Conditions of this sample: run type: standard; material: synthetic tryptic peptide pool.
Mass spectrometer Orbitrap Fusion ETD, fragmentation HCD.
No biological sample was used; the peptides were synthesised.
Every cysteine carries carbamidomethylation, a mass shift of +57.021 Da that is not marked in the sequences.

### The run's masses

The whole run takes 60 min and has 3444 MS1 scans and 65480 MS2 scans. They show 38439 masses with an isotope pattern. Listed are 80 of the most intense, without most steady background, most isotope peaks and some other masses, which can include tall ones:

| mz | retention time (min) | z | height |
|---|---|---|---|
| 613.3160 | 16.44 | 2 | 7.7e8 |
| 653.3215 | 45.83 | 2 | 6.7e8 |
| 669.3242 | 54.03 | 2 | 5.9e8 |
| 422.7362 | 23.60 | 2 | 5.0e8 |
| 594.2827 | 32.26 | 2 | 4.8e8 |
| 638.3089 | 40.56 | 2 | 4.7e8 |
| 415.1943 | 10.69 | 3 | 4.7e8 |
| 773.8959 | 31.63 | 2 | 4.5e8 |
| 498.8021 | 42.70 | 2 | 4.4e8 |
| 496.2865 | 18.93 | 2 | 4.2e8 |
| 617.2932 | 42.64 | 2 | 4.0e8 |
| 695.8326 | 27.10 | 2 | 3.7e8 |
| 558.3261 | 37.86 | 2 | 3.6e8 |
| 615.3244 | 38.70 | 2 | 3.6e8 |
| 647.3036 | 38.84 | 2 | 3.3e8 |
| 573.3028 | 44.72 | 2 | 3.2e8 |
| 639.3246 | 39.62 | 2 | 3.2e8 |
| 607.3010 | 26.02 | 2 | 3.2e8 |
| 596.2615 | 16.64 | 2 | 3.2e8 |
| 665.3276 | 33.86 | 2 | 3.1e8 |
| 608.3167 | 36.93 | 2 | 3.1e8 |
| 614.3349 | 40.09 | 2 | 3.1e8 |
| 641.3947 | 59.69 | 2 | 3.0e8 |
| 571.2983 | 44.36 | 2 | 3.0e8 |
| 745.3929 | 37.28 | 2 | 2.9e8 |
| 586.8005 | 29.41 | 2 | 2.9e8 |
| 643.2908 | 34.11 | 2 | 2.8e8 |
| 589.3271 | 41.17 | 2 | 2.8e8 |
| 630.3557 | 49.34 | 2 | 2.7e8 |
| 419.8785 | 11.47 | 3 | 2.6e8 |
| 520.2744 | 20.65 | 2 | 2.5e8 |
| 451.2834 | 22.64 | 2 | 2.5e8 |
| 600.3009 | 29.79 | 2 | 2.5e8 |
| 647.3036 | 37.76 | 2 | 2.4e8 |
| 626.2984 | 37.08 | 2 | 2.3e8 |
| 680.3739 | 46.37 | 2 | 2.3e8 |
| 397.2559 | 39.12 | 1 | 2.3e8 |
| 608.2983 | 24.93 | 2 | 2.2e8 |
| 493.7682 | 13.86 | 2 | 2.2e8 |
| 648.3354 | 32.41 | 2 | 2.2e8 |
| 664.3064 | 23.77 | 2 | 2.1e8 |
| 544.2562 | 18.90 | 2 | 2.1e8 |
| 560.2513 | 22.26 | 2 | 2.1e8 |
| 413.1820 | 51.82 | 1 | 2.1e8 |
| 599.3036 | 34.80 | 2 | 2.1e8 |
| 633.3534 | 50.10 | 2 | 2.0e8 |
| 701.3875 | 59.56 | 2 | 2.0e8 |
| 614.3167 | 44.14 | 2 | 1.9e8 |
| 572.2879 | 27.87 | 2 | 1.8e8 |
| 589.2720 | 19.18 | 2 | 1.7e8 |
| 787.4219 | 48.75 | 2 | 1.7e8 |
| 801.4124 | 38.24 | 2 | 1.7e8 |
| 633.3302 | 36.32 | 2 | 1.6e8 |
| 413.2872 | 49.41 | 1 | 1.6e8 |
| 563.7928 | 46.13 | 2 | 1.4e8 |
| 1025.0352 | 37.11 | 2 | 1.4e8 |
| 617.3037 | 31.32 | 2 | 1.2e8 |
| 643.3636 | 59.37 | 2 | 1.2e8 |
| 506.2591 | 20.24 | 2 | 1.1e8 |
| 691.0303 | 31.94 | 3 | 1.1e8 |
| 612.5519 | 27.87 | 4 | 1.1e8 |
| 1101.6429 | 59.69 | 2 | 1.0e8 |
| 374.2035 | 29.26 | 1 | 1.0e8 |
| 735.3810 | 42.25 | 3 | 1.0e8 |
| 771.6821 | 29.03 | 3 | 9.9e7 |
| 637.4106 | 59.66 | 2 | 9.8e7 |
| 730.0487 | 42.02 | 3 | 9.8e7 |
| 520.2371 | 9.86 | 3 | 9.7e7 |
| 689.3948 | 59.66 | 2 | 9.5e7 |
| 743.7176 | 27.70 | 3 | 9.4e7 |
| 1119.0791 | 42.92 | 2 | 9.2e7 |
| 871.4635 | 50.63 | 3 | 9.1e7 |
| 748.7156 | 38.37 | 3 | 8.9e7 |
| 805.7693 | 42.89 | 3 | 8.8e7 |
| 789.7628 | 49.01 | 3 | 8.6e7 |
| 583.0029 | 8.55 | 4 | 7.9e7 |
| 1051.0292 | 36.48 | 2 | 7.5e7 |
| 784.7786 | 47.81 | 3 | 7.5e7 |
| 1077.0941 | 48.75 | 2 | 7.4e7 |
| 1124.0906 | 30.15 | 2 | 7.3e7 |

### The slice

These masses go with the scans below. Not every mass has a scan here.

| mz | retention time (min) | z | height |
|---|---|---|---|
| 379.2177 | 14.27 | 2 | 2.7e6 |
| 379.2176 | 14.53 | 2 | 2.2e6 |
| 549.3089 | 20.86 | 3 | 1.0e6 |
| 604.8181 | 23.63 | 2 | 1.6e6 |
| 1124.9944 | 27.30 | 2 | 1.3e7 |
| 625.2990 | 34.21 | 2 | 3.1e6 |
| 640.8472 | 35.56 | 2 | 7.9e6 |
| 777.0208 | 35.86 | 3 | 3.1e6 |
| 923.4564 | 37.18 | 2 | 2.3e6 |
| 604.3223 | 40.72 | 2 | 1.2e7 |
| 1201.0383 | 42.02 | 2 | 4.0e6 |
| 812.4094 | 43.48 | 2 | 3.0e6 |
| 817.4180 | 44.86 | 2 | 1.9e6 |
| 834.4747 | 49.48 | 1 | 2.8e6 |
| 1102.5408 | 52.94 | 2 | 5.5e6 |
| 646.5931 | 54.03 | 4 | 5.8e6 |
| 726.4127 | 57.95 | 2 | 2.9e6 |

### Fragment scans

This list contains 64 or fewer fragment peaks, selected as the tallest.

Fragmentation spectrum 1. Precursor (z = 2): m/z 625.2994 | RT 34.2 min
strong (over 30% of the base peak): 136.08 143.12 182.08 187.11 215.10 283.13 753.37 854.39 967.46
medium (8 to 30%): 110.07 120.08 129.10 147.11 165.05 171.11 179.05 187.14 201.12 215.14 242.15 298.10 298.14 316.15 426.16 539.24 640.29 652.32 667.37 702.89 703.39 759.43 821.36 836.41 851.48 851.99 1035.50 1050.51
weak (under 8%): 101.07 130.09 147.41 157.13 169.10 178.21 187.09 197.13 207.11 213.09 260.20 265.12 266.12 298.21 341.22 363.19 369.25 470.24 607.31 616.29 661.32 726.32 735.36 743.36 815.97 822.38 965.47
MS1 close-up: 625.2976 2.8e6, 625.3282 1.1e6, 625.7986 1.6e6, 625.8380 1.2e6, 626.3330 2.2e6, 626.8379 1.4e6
Annotated peaks: 182.08 y1 +Y | 283.13 y2 +T | 661.32 y5 +HQL | 821.36 y6 +C | 1035.50 y8 +TL | 215.10 b2 +DV | 316.15 b3 +T | 726.32 b6 +LCH | 967.46 b8 +QL | 265.12 y2-18 | 298.14 b3-18 | 1050.51 b9-18 | 187.11 a2 | 616.29 prec-18(2+) | 187.14 TL-28 internal | 197.13 TL-18 internal | 201.12 VT internal | 215.14 TL internal | 242.15 QL internal | 266.12 HQ internal | 298.10 CH internal | 426.16 CHQ internal | 539.24 LCHQ internal | 101.07 Q immonium | 110.07 H immonium | 136.08 Y immonium
Plausible peptides:
1) DVTLCHQLTY | near certain

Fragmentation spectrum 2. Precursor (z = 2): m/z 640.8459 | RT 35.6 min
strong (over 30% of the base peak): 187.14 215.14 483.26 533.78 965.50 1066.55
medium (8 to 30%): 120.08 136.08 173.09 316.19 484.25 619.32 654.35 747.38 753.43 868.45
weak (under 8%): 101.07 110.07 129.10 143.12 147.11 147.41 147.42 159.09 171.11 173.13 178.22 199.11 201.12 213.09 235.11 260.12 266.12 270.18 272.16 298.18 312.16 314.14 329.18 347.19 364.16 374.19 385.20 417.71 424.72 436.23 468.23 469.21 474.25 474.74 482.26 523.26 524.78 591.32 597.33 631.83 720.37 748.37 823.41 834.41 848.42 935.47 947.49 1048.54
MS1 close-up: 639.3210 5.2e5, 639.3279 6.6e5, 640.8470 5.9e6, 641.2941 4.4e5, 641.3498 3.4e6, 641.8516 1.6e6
Annotated peaks: 347.19 y3 +QSL | 484.25 y4 +H | 597.33 y5 +L | 654.35 y6 +G | 753.43 y7 +V | 868.45 y8 +D | 965.50 y9 +P | 483.26 y9(2+) | 1066.55 y10 +T | 533.78 y10(2+) | 215.14 b2 +TI | 316.19 b3 +T | 201.12 y2-18 | 329.18 y3-18 | 947.49 y9-18 | 474.25 y9-18(2+) | 474.74 y9-17(2+) | 1048.54 y10-18 | 524.78 y10-18(2+) | 298.18 b3-18 | 523.26 b10-17(2+) | 187.14 a2 | 143.12 GL-28 internal | 171.11 GL internal | 199.11 TP internal | 213.09 PD internal | 266.12 HQ internal | 270.18 VGL internal | 312.16 PDV internal | 314.14 TPD internal | 385.20 DVGL internal | 436.23 GLHQ internal | 482.26 PDVGL internal | 619.32 PDVGLH internal | 101.07 Q immonium | 110.07 H immonium
Plausible peptides:
1) TITPDVGLHQSL | near certain

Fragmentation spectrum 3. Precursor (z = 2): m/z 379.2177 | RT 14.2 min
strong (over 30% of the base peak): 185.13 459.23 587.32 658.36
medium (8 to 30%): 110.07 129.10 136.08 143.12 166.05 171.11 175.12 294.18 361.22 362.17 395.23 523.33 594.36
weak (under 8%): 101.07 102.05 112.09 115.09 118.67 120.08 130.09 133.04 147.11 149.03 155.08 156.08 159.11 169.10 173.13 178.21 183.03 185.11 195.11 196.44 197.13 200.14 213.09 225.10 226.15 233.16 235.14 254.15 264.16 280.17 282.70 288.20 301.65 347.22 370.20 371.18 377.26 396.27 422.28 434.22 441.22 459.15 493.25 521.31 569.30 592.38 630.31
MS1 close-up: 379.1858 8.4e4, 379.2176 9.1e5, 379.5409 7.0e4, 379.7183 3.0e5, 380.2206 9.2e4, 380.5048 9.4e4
Annotated peaks: 166.05 y1 +M(+15.99) | 362.17 y3 +PV | 459.23 y4 +P | 587.32 y5 +K | 658.36 y6 +A | 171.11 b2 +VA | 592.38 b6 | 102.05 y1-64 | 395.23 y4-64 | 441.22 y4-18 | 523.33 y5-64 | 594.36 y6-64 | 143.12 a2 | 347.22 prec-64(2+) | 195.11 PP internal | 197.13 PV internal | 200.14 AK internal | 226.15 KP internal | 294.18 PPV internal | 422.28 KPPV internal
Plausible peptides:
1) VAKPPVM(+15.99) | near certain

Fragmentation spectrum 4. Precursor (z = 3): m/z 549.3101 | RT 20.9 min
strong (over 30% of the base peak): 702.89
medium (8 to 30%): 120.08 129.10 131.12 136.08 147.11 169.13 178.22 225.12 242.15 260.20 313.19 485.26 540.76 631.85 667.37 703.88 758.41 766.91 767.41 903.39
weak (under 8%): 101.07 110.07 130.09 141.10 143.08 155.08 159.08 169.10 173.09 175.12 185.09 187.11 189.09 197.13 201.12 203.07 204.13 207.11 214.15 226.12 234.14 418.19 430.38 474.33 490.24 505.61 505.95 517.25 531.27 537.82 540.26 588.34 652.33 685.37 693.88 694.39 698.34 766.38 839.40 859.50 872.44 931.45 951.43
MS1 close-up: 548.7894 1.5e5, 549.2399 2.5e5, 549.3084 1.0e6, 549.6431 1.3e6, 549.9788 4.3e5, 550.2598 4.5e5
Annotated peaks: 147.11 y1 +K | 260.20 y2 +I | 474.33 y4 +TL | 859.50 y7 +QQE | 537.82 y9(2+) +SK | 588.34 y10(2+) +T | 631.85 y11(2+) +S | 667.37 y12(2+) +A | 702.89 y13(2+) +A | 766.91 y14(2+) +Q | 242.15 b2 +LQ | 313.19 b3 +A | 129.10 y1-18 | 130.09 y1-17 | 758.41 y14-17(2+) | 225.12 b2-17 | 214.15 a2 | 143.08 AA internal | 159.08 AS internal | 189.09 ST internal | 101.07 Q immonium | 767.41 y14(2+) M+1
Plausible peptides:
1) LQAASTSKQQETLIK | near certain

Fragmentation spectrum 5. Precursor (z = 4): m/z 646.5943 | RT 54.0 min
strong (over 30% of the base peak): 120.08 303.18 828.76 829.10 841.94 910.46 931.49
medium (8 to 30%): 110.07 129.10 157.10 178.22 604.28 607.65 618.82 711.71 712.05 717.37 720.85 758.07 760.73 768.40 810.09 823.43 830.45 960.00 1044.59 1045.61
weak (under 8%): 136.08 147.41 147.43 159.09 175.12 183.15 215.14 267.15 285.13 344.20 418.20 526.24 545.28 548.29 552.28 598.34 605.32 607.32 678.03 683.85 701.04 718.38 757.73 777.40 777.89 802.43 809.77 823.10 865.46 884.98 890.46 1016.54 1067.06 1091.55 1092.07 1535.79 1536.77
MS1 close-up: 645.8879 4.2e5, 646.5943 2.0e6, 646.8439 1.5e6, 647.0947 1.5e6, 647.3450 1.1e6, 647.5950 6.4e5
Annotated peaks: 175.12 y1 +R | 303.18 y2 +Q | 418.20 y3 +D | 604.28 y4 +W | 717.37 y5 +L | 830.45 y6 +L | 931.49 y7 +T | 1044.59 y8 +I | 1535.79 y12 | 768.40 y12(2+) | 841.94 y13(2+) +F | 910.46 y14(2+) +H | 607.32 y14(3+) | 960.00 y15(2+) +V | 1016.54 y16(2+) +L | 678.03 y16(3+) | 1067.06 y17(2+) +T | 711.71 y17(3+) | 760.73 y18(3+) +F | 809.77 y19(3+) +F | 828.76 y20(3+) +G | 157.10 b2 +VG | 552.28 b5 +FFT | 129.10 a2 | 215.14 TL internal | 285.13 HF internal | 110.07 H immonium | 120.08 F immonium | 159.09 W immonium | 712.05 y17(3+) M+1 | 718.38 y5 M+1 | 829.10 y20(3+) M+1
Plausible peptides:
1) VGFFTLVHFPQEHITLLWDQR | near certain

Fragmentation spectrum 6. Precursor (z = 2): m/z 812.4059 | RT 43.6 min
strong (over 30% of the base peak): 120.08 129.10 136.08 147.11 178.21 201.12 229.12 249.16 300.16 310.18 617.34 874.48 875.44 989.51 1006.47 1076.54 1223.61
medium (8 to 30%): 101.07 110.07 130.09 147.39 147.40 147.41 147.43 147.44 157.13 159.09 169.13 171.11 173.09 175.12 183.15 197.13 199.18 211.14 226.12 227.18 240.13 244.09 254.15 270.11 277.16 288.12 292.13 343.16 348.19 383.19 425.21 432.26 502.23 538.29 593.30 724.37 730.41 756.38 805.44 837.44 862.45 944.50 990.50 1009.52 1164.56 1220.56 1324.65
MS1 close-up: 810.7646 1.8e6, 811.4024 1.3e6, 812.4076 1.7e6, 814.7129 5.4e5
Annotated peaks: 147.11 y1 +K | 432.26 y3 +WV | 617.34 y5 +GQ | 874.48 y8 +GSL | 989.51 y9 +D | 1076.54 y10 +S | 1223.61 y11 +F | 1324.65 y12 +T | 229.12 b2 +LD | 300.16 b3 +A | 129.10 y1-18 | 130.09 y1-17 | 383.19 b4-18 | 201.12 a2 | 270.11 DAT-18 internal | 288.12 DAT internal | 101.07 Q immonium | 120.08 F immonium | 159.09 W immonium | 990.50 y9 M+1
Plausible peptides:
1) LDATFSDGSLGQWVK | near certain

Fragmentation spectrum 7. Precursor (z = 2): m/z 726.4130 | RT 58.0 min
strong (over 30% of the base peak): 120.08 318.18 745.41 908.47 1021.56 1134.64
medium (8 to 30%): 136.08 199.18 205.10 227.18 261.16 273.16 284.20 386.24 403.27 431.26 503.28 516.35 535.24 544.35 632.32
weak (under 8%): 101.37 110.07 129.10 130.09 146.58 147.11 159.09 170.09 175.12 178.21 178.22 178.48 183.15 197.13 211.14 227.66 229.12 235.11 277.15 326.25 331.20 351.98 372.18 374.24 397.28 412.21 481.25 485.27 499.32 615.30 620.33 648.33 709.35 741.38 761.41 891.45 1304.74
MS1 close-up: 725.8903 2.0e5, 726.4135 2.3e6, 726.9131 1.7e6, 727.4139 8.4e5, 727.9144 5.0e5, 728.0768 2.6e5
Annotated peaks: 147.11 y1 +K | 261.16 y2 +N | 374.24 y3 +L | 503.28 y4 +E | 632.32 y5 +E | 745.41 y6 +L | 908.47 y7 +Y | 1021.56 y8 +L | 1134.64 y9 +L | 1304.74 y11 +GL | 205.10 b2 +FG | 318.18 b3 +L | 431.26 b4 +L | 544.35 b5 +L | 129.10 y1-18 | 130.09 y1-17 | 485.27 y4-18 | 615.30 y5-17 | 891.45 y7-17 | 403.27 a4 | 516.35 a5 | 199.18 LL-28 internal | 227.18 LL internal | 277.15 LY internal | 284.20 GLL internal | 372.18 LEE internal | 397.28 GLLL internal | 535.24 YLEE internal | 120.08 F immonium | 136.08 Y immonium
Plausible peptides:
1) FGLLLYLEELNK | near certain

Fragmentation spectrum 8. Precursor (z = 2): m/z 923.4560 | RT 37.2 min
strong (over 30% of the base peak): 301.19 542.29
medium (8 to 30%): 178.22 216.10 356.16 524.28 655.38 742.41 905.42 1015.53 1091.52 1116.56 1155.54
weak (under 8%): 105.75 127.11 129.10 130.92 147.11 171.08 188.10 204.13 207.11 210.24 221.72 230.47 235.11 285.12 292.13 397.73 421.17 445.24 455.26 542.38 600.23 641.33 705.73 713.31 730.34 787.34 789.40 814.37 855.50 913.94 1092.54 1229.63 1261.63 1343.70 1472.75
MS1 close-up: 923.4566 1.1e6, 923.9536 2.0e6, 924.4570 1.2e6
Annotated peaks: 147.11 y1 +K | 204.13 y2 +G | 301.19 y3 +P | 445.24 y5 +GS | 542.29 y6 +P | 655.38 y7 +L | 742.41 y8 +S | 855.50 y9 +L | 1015.53 y10 +C | 1116.56 y11 +T | 1343.70 y13 +NL | 1472.75 y14 +E | 216.10 b2 +NT | 730.34 b7 | 129.10 y1-18 | 524.28 y6-18 | 285.12 b3-18 | 356.16 b4-18 | 600.23 b6-17 | 713.31 b7-17 | 188.10 a2
Plausible peptides:
1) NTSAENLTCLSLPGSPGK | near certain

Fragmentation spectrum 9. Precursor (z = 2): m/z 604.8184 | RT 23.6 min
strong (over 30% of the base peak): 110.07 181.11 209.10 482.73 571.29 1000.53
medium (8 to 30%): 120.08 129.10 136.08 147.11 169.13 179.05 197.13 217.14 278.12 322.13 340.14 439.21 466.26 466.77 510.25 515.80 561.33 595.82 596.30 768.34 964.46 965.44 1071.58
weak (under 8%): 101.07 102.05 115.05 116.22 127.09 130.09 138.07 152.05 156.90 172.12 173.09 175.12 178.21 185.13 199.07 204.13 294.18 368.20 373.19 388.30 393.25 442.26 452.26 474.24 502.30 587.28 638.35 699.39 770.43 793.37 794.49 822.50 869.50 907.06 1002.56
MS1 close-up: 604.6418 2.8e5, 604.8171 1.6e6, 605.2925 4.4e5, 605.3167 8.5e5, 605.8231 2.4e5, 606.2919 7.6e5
Annotated peaks: 179.05 y1 +C | 278.12 y2 +V | 474.24 y4 +PV | 571.29 y5 +P | 699.39 y6 +K | 770.43 y7 +A | 869.50 y8 +V | 1000.53 y9 +M | 1071.58 y10 +A | 209.10 b2 +HA | 340.14 b3 +M | 439.21 b4 +V | 510.25 b5 +A | 638.35 b6 +K | 368.20 b7(2+) +P | 466.26 b9(2+) +PV | 515.80 b10(2+) +V | 322.13 b3-18 | 181.11 a2 | 595.82 prec-18(2+) | 596.30 prec-17(2+) | 169.13 PV-28 internal | 197.13 PV internal | 294.18 PPV internal | 373.19 AMVA internal | 393.25 PPVV internal | 110.07 H immonium | 466.77 b9(2+) M+1
Plausible peptides:
1) HAMVAKPPVVC | near certain

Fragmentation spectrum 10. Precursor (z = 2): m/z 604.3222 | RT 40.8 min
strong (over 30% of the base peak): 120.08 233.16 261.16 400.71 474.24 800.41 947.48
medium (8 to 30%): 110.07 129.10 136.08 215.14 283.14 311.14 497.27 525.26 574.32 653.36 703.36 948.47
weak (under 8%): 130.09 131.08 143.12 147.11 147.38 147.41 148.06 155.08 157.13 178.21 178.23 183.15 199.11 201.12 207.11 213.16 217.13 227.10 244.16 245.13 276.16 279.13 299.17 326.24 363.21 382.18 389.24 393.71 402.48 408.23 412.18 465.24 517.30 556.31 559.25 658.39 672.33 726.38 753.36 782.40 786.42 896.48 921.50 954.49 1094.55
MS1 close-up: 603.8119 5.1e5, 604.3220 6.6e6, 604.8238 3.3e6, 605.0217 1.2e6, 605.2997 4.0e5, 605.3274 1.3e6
Annotated peaks: 148.06 y1 +E | 276.16 y2 +K | 389.24 y3 +L | 517.30 y5 +GA | 574.32 y6 +G | 703.36 y7 +E | 800.41 y8 +P | 400.71 y8(2+) | 947.48 y9 +F | 474.24 y9(2+) | 1094.55 y10 +F | 261.16 b2 +LF | 408.23 b3 +F | 556.31 y6-18 | 782.40 y8-18 | 465.24 y9-18(2+) | 233.16 a2 | 199.11 PE-28 internal | 217.13 FP-28 internal | 227.10 PE internal | 245.13 FP internal | 299.17 GGAL internal | 412.18 PEGGA internal | 525.26 PEGGAL internal | 120.08 F immonium | 948.47 y9 M+1
Plausible peptides:
1) LFFPEGGALKE | near certain

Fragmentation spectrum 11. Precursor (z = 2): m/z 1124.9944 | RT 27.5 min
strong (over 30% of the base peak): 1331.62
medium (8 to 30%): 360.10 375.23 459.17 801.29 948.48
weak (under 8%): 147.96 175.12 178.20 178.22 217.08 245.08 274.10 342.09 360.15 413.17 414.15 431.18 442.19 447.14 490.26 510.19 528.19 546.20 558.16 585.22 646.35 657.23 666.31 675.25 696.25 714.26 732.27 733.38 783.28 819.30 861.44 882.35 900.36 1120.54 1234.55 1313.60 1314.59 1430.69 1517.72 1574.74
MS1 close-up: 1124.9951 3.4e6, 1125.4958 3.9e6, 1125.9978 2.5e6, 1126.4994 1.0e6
Annotated peaks: 175.12 y1 +R | 375.23 y3 +SL | 490.26 y4 +D | 646.35 y6 +GV | 733.38 y7 +S | 861.44 y8 +Q | 948.48 y9 +S | 1331.62 y13 | 666.31 y13(2+) | 1430.69 y14 +V | 1517.72 y15 +S | 1574.74 y16 +G | 245.08 b2 +DE | 360.10 b3 +D | 459.17 b4 +V | 546.20 b5 +S | 675.25 b6 +E | 732.27 b7 +G | 819.30 b8 +S | 1313.60 y13-18 | 1314.59 y13-17 | 342.09 b3-18 | 528.19 b5-18 | 657.23 b6-18 | 714.26 b7-18 | 801.29 b8-18 | 900.36 b9-18 | 217.08 a2 | 431.18 a4 | 274.10 SEG internal | 360.15 SQSG internal
Plausible peptides:
1) DEDVSEGSVPNGDSQSGVDSLR | near certain

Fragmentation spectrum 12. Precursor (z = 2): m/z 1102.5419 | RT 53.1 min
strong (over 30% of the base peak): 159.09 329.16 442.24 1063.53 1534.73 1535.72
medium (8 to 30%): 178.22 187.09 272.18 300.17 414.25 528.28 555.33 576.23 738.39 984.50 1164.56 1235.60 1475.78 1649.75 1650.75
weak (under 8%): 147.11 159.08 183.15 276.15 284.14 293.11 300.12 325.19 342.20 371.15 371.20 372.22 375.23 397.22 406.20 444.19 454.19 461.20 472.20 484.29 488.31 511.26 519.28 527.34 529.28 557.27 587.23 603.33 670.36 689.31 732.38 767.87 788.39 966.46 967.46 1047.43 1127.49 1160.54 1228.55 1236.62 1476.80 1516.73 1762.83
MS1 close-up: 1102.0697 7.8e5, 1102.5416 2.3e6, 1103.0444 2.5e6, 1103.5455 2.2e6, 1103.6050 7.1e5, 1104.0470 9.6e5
Annotated peaks: 147.11 y1 +K | 276.15 y2 +E | 375.23 y3 +V | 488.31 y4 +L | 603.33 y5 +D | 732.38 y6 +E | 966.46 y8 +SF | 1063.53 y9 +P | 1164.56 y10 +T | 1235.60 y11 +A | 1534.73 y14 +PSD | 767.87 y14(2+) | 1649.75 y15 +D | 1762.83 y16 +I | 329.16 b3 +AAW | 442.24 b4 +L | 555.33 b5 +I | 670.36 b6 +D | 1516.73 y14-18 | 414.25 a4 | 527.34 a5 | 272.18 WL-28 internal | 300.12 DPS internal | 300.17 WL internal | 342.20 LID internal | 371.15 PSDA internal | 371.20 AWL internal | 461.20 PSFE internal | 472.20 PSDAT internal | 484.29 AWLI internal | 528.28 WLID internal | 576.23 PSFED internal | 689.31 PSFEDL internal | 159.09 W immonium | 529.28 WLID internal M+1 | 967.46 y8 M+1 | 1236.62 y11 M+1 | 1535.72 y14 M+1 | 1650.75 y15 M+1
Plausible peptides:
1) AAWLIDPSDATPSFEDLVEK | near certain

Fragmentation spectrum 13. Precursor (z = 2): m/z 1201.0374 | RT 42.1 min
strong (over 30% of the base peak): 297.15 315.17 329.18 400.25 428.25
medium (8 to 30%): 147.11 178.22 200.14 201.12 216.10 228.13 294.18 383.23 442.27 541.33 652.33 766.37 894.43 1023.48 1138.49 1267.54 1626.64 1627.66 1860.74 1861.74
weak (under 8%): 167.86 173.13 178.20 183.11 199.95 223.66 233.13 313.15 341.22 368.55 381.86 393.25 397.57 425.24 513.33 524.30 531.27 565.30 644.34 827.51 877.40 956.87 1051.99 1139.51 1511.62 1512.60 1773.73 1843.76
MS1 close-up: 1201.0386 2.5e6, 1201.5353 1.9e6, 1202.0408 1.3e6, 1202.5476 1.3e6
Annotated peaks: 147.11 y1 +K | 294.18 y2 +F | 393.25 y3 +V | 565.30 y5 +GD | 652.33 y6 +S | 766.37 y7 +N | 894.43 y8 +Q | 1023.48 y9 +E | 1138.49 y10 +D | 1267.54 y11 +E | 1511.62 y13 +DE | 1626.64 y14 +D | 1773.73 y15 +F | 1860.74 y16 +S | 201.12 b2 +VT | 315.17 b3 +N | 428.25 b4 +I | 541.33 b5 +I | 877.40 y8-17 | 183.11 b2-18 | 297.15 b3-18 | 524.30 b5-17 | 173.13 a2 | 400.25 a4 | 513.33 a5 | 200.14 NI-28 internal | 216.10 TN internal | 228.13 NI internal | 329.18 TNI internal | 341.22 NII internal | 442.27 TNII internal | 1139.51 y10 M+1 | 1627.66 y14 M+1 | 1861.74 y16 M+1
Plausible peptides:
1) VTNIISFDDEEDEQNSGDVFK | near certain

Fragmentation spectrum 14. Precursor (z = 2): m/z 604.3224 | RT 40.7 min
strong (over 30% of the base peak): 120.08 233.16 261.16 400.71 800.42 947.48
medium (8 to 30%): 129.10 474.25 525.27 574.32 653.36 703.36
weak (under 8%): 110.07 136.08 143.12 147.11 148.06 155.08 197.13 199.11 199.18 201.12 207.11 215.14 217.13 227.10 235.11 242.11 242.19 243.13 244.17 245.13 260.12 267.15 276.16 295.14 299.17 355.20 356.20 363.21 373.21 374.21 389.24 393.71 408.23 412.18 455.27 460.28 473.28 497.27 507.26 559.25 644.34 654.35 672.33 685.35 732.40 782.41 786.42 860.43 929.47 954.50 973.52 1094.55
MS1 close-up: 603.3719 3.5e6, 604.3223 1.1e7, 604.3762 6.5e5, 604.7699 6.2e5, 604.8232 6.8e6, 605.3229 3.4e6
Same precursor as scan 10 and at about the same time. The peaks in common include scan 10's y3, y6, y7, y8, y8(2+), y9, y9(2+) and y10.
Annotated peaks: 148.06 y1 +E | 276.16 y2 +K | 389.24 y3 +L | 460.28 y4 +A | 574.32 y6 +GG | 703.36 y7 +E | 800.42 y8 +P | 400.71 y8(2+) | 947.48 y9 +F | 474.25 y9(2+) | 1094.55 y10 +F | 261.16 b2 +LF | 408.23 b3 +F | 685.35 y7-18 | 782.41 y8-18 | 929.47 y9-18 | 233.16 a2 | 199.11 PE-28 internal | 217.13 FP-28 internal | 227.10 PE internal | 242.19 LK internal | 245.13 FP internal | 267.15 FF-28 internal | 295.14 FF internal | 299.17 GGAL internal | 412.18 PEGGA internal | 525.27 PEGGAL internal | 120.08 F immonium
Plausible peptides:
1) LFFPEGGALKE | near certain

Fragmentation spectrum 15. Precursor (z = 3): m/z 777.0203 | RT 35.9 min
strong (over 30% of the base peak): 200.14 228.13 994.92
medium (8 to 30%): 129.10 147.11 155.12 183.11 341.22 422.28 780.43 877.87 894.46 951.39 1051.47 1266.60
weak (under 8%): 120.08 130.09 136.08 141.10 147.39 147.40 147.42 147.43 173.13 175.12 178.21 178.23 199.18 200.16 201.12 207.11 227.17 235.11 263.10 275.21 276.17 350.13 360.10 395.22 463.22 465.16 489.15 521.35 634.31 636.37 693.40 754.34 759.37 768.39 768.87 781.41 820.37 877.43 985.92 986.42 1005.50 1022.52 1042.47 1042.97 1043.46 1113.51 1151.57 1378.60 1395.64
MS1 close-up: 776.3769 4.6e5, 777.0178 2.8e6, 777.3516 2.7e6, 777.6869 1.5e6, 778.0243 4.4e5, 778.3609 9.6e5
Annotated peaks: 147.11 y1 +K | 275.21 y2 +K | 422.28 y3 +F | 521.35 y4 +V | 636.37 y5 +D | 693.40 y6 +G | 780.43 y7 +S | 894.46 y8 +N | 1022.52 y9 +Q | 1151.57 y10 +E | 1266.60 y11 +D | 1395.64 y12 +E | 820.37 y14(2+) +DE | 877.87 y15(2+) +D | 951.39 y16(2+) +F | 994.92 y17(2+) +S | 1051.47 y18(2+) +I | 228.13 b2 +NI | 341.22 b3 +I | 129.10 y1-18 | 130.09 y1-17 | 877.43 y8-17 | 1005.50 y9-17 | 1378.60 y12-17 | 985.92 y17-18(2+) | 986.42 y17-17(2+) | 1042.47 y18-18(2+) | 200.14 a2 | 173.13 IS-28 internal | 183.11 IS-18 internal | 199.18 II-28 internal | 201.12 IS internal | 207.11 SF-28 internal | 227.17 II internal | 235.11 SF internal | 263.10 FD internal | 276.17 FK internal | 350.13 SFD internal | 360.10 DDE internal | 463.22 ISFD internal | 465.16 SFDD internal | 489.15 DDEE internal | 120.08 F immonium | 1042.97 y18-18(2+) M+1 | 1043.46 y18-18(2+) M+2
Plausible peptides:
1) NIISFDDEEDEQNSGDVFKK | near certain

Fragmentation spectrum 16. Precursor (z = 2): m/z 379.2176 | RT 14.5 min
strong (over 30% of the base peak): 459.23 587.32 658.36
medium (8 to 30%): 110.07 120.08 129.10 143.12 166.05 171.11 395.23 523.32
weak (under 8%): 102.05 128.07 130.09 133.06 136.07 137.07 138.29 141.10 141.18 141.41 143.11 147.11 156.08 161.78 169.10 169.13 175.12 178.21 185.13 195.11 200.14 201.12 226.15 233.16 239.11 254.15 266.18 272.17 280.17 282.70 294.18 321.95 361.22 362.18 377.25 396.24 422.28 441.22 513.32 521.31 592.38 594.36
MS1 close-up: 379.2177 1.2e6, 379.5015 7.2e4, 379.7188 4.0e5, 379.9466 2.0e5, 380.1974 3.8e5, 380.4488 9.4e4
The same precursor as scan 3 and at about the same time. The peaks in common include that scan's b2, b6, y1, y3, y4, y5 and y6.
Annotated peaks: 166.05 y1 +M(+15.99) | 362.18 y3 +PV | 459.23 y4 +P | 587.32 y5 +K | 658.36 y6 +A | 171.11 b2 +VA | 592.38 b6 | 102.05 y1-64 | 201.12 y2-64 | 395.23 y4-64 | 441.22 y4-18 | 523.32 y5-64 | 594.36 y6-64 | 143.12 a2 | 195.11 PP internal | 200.14 AK internal | 226.15 KP internal | 294.18 PPV internal | 422.28 KPPV internal | 396.24 y4-64 M+1
Plausible peptides:
1) VAKPPVM(+15.99) | near certain

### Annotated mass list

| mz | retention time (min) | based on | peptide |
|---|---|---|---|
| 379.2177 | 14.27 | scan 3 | VAKPPVM(+15.99) |
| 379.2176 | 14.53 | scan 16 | VAKPPVM(+15.99) |
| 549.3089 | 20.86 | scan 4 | LQAASTSKQQETLIK |
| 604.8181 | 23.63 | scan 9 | HAMVAKPPVVC |
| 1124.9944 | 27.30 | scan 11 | DEDVSEGSVPNGDSQSGVDSLR |
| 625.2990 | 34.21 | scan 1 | DVTLCHQLTY |
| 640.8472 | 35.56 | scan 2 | TITPDVGLHQSL |
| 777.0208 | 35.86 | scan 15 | NIISFDDEEDEQNSGDVFKK |
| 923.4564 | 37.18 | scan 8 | NTSAENLTCLSLPGSPGK |
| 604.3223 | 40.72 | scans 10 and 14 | LFFPEGGALKE |
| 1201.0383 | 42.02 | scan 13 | VTNIISFDDEEDEQNSGDVFK |
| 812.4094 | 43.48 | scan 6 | LDATFSDGSLGQWVK |
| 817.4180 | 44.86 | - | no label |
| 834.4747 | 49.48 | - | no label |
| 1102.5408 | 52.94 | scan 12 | AAWLIDPSDATPSFEDLVEK |
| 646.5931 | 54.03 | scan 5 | VGFFTLVHFPQEHITLLWDQR |
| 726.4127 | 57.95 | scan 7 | FGLLLYLEELNK |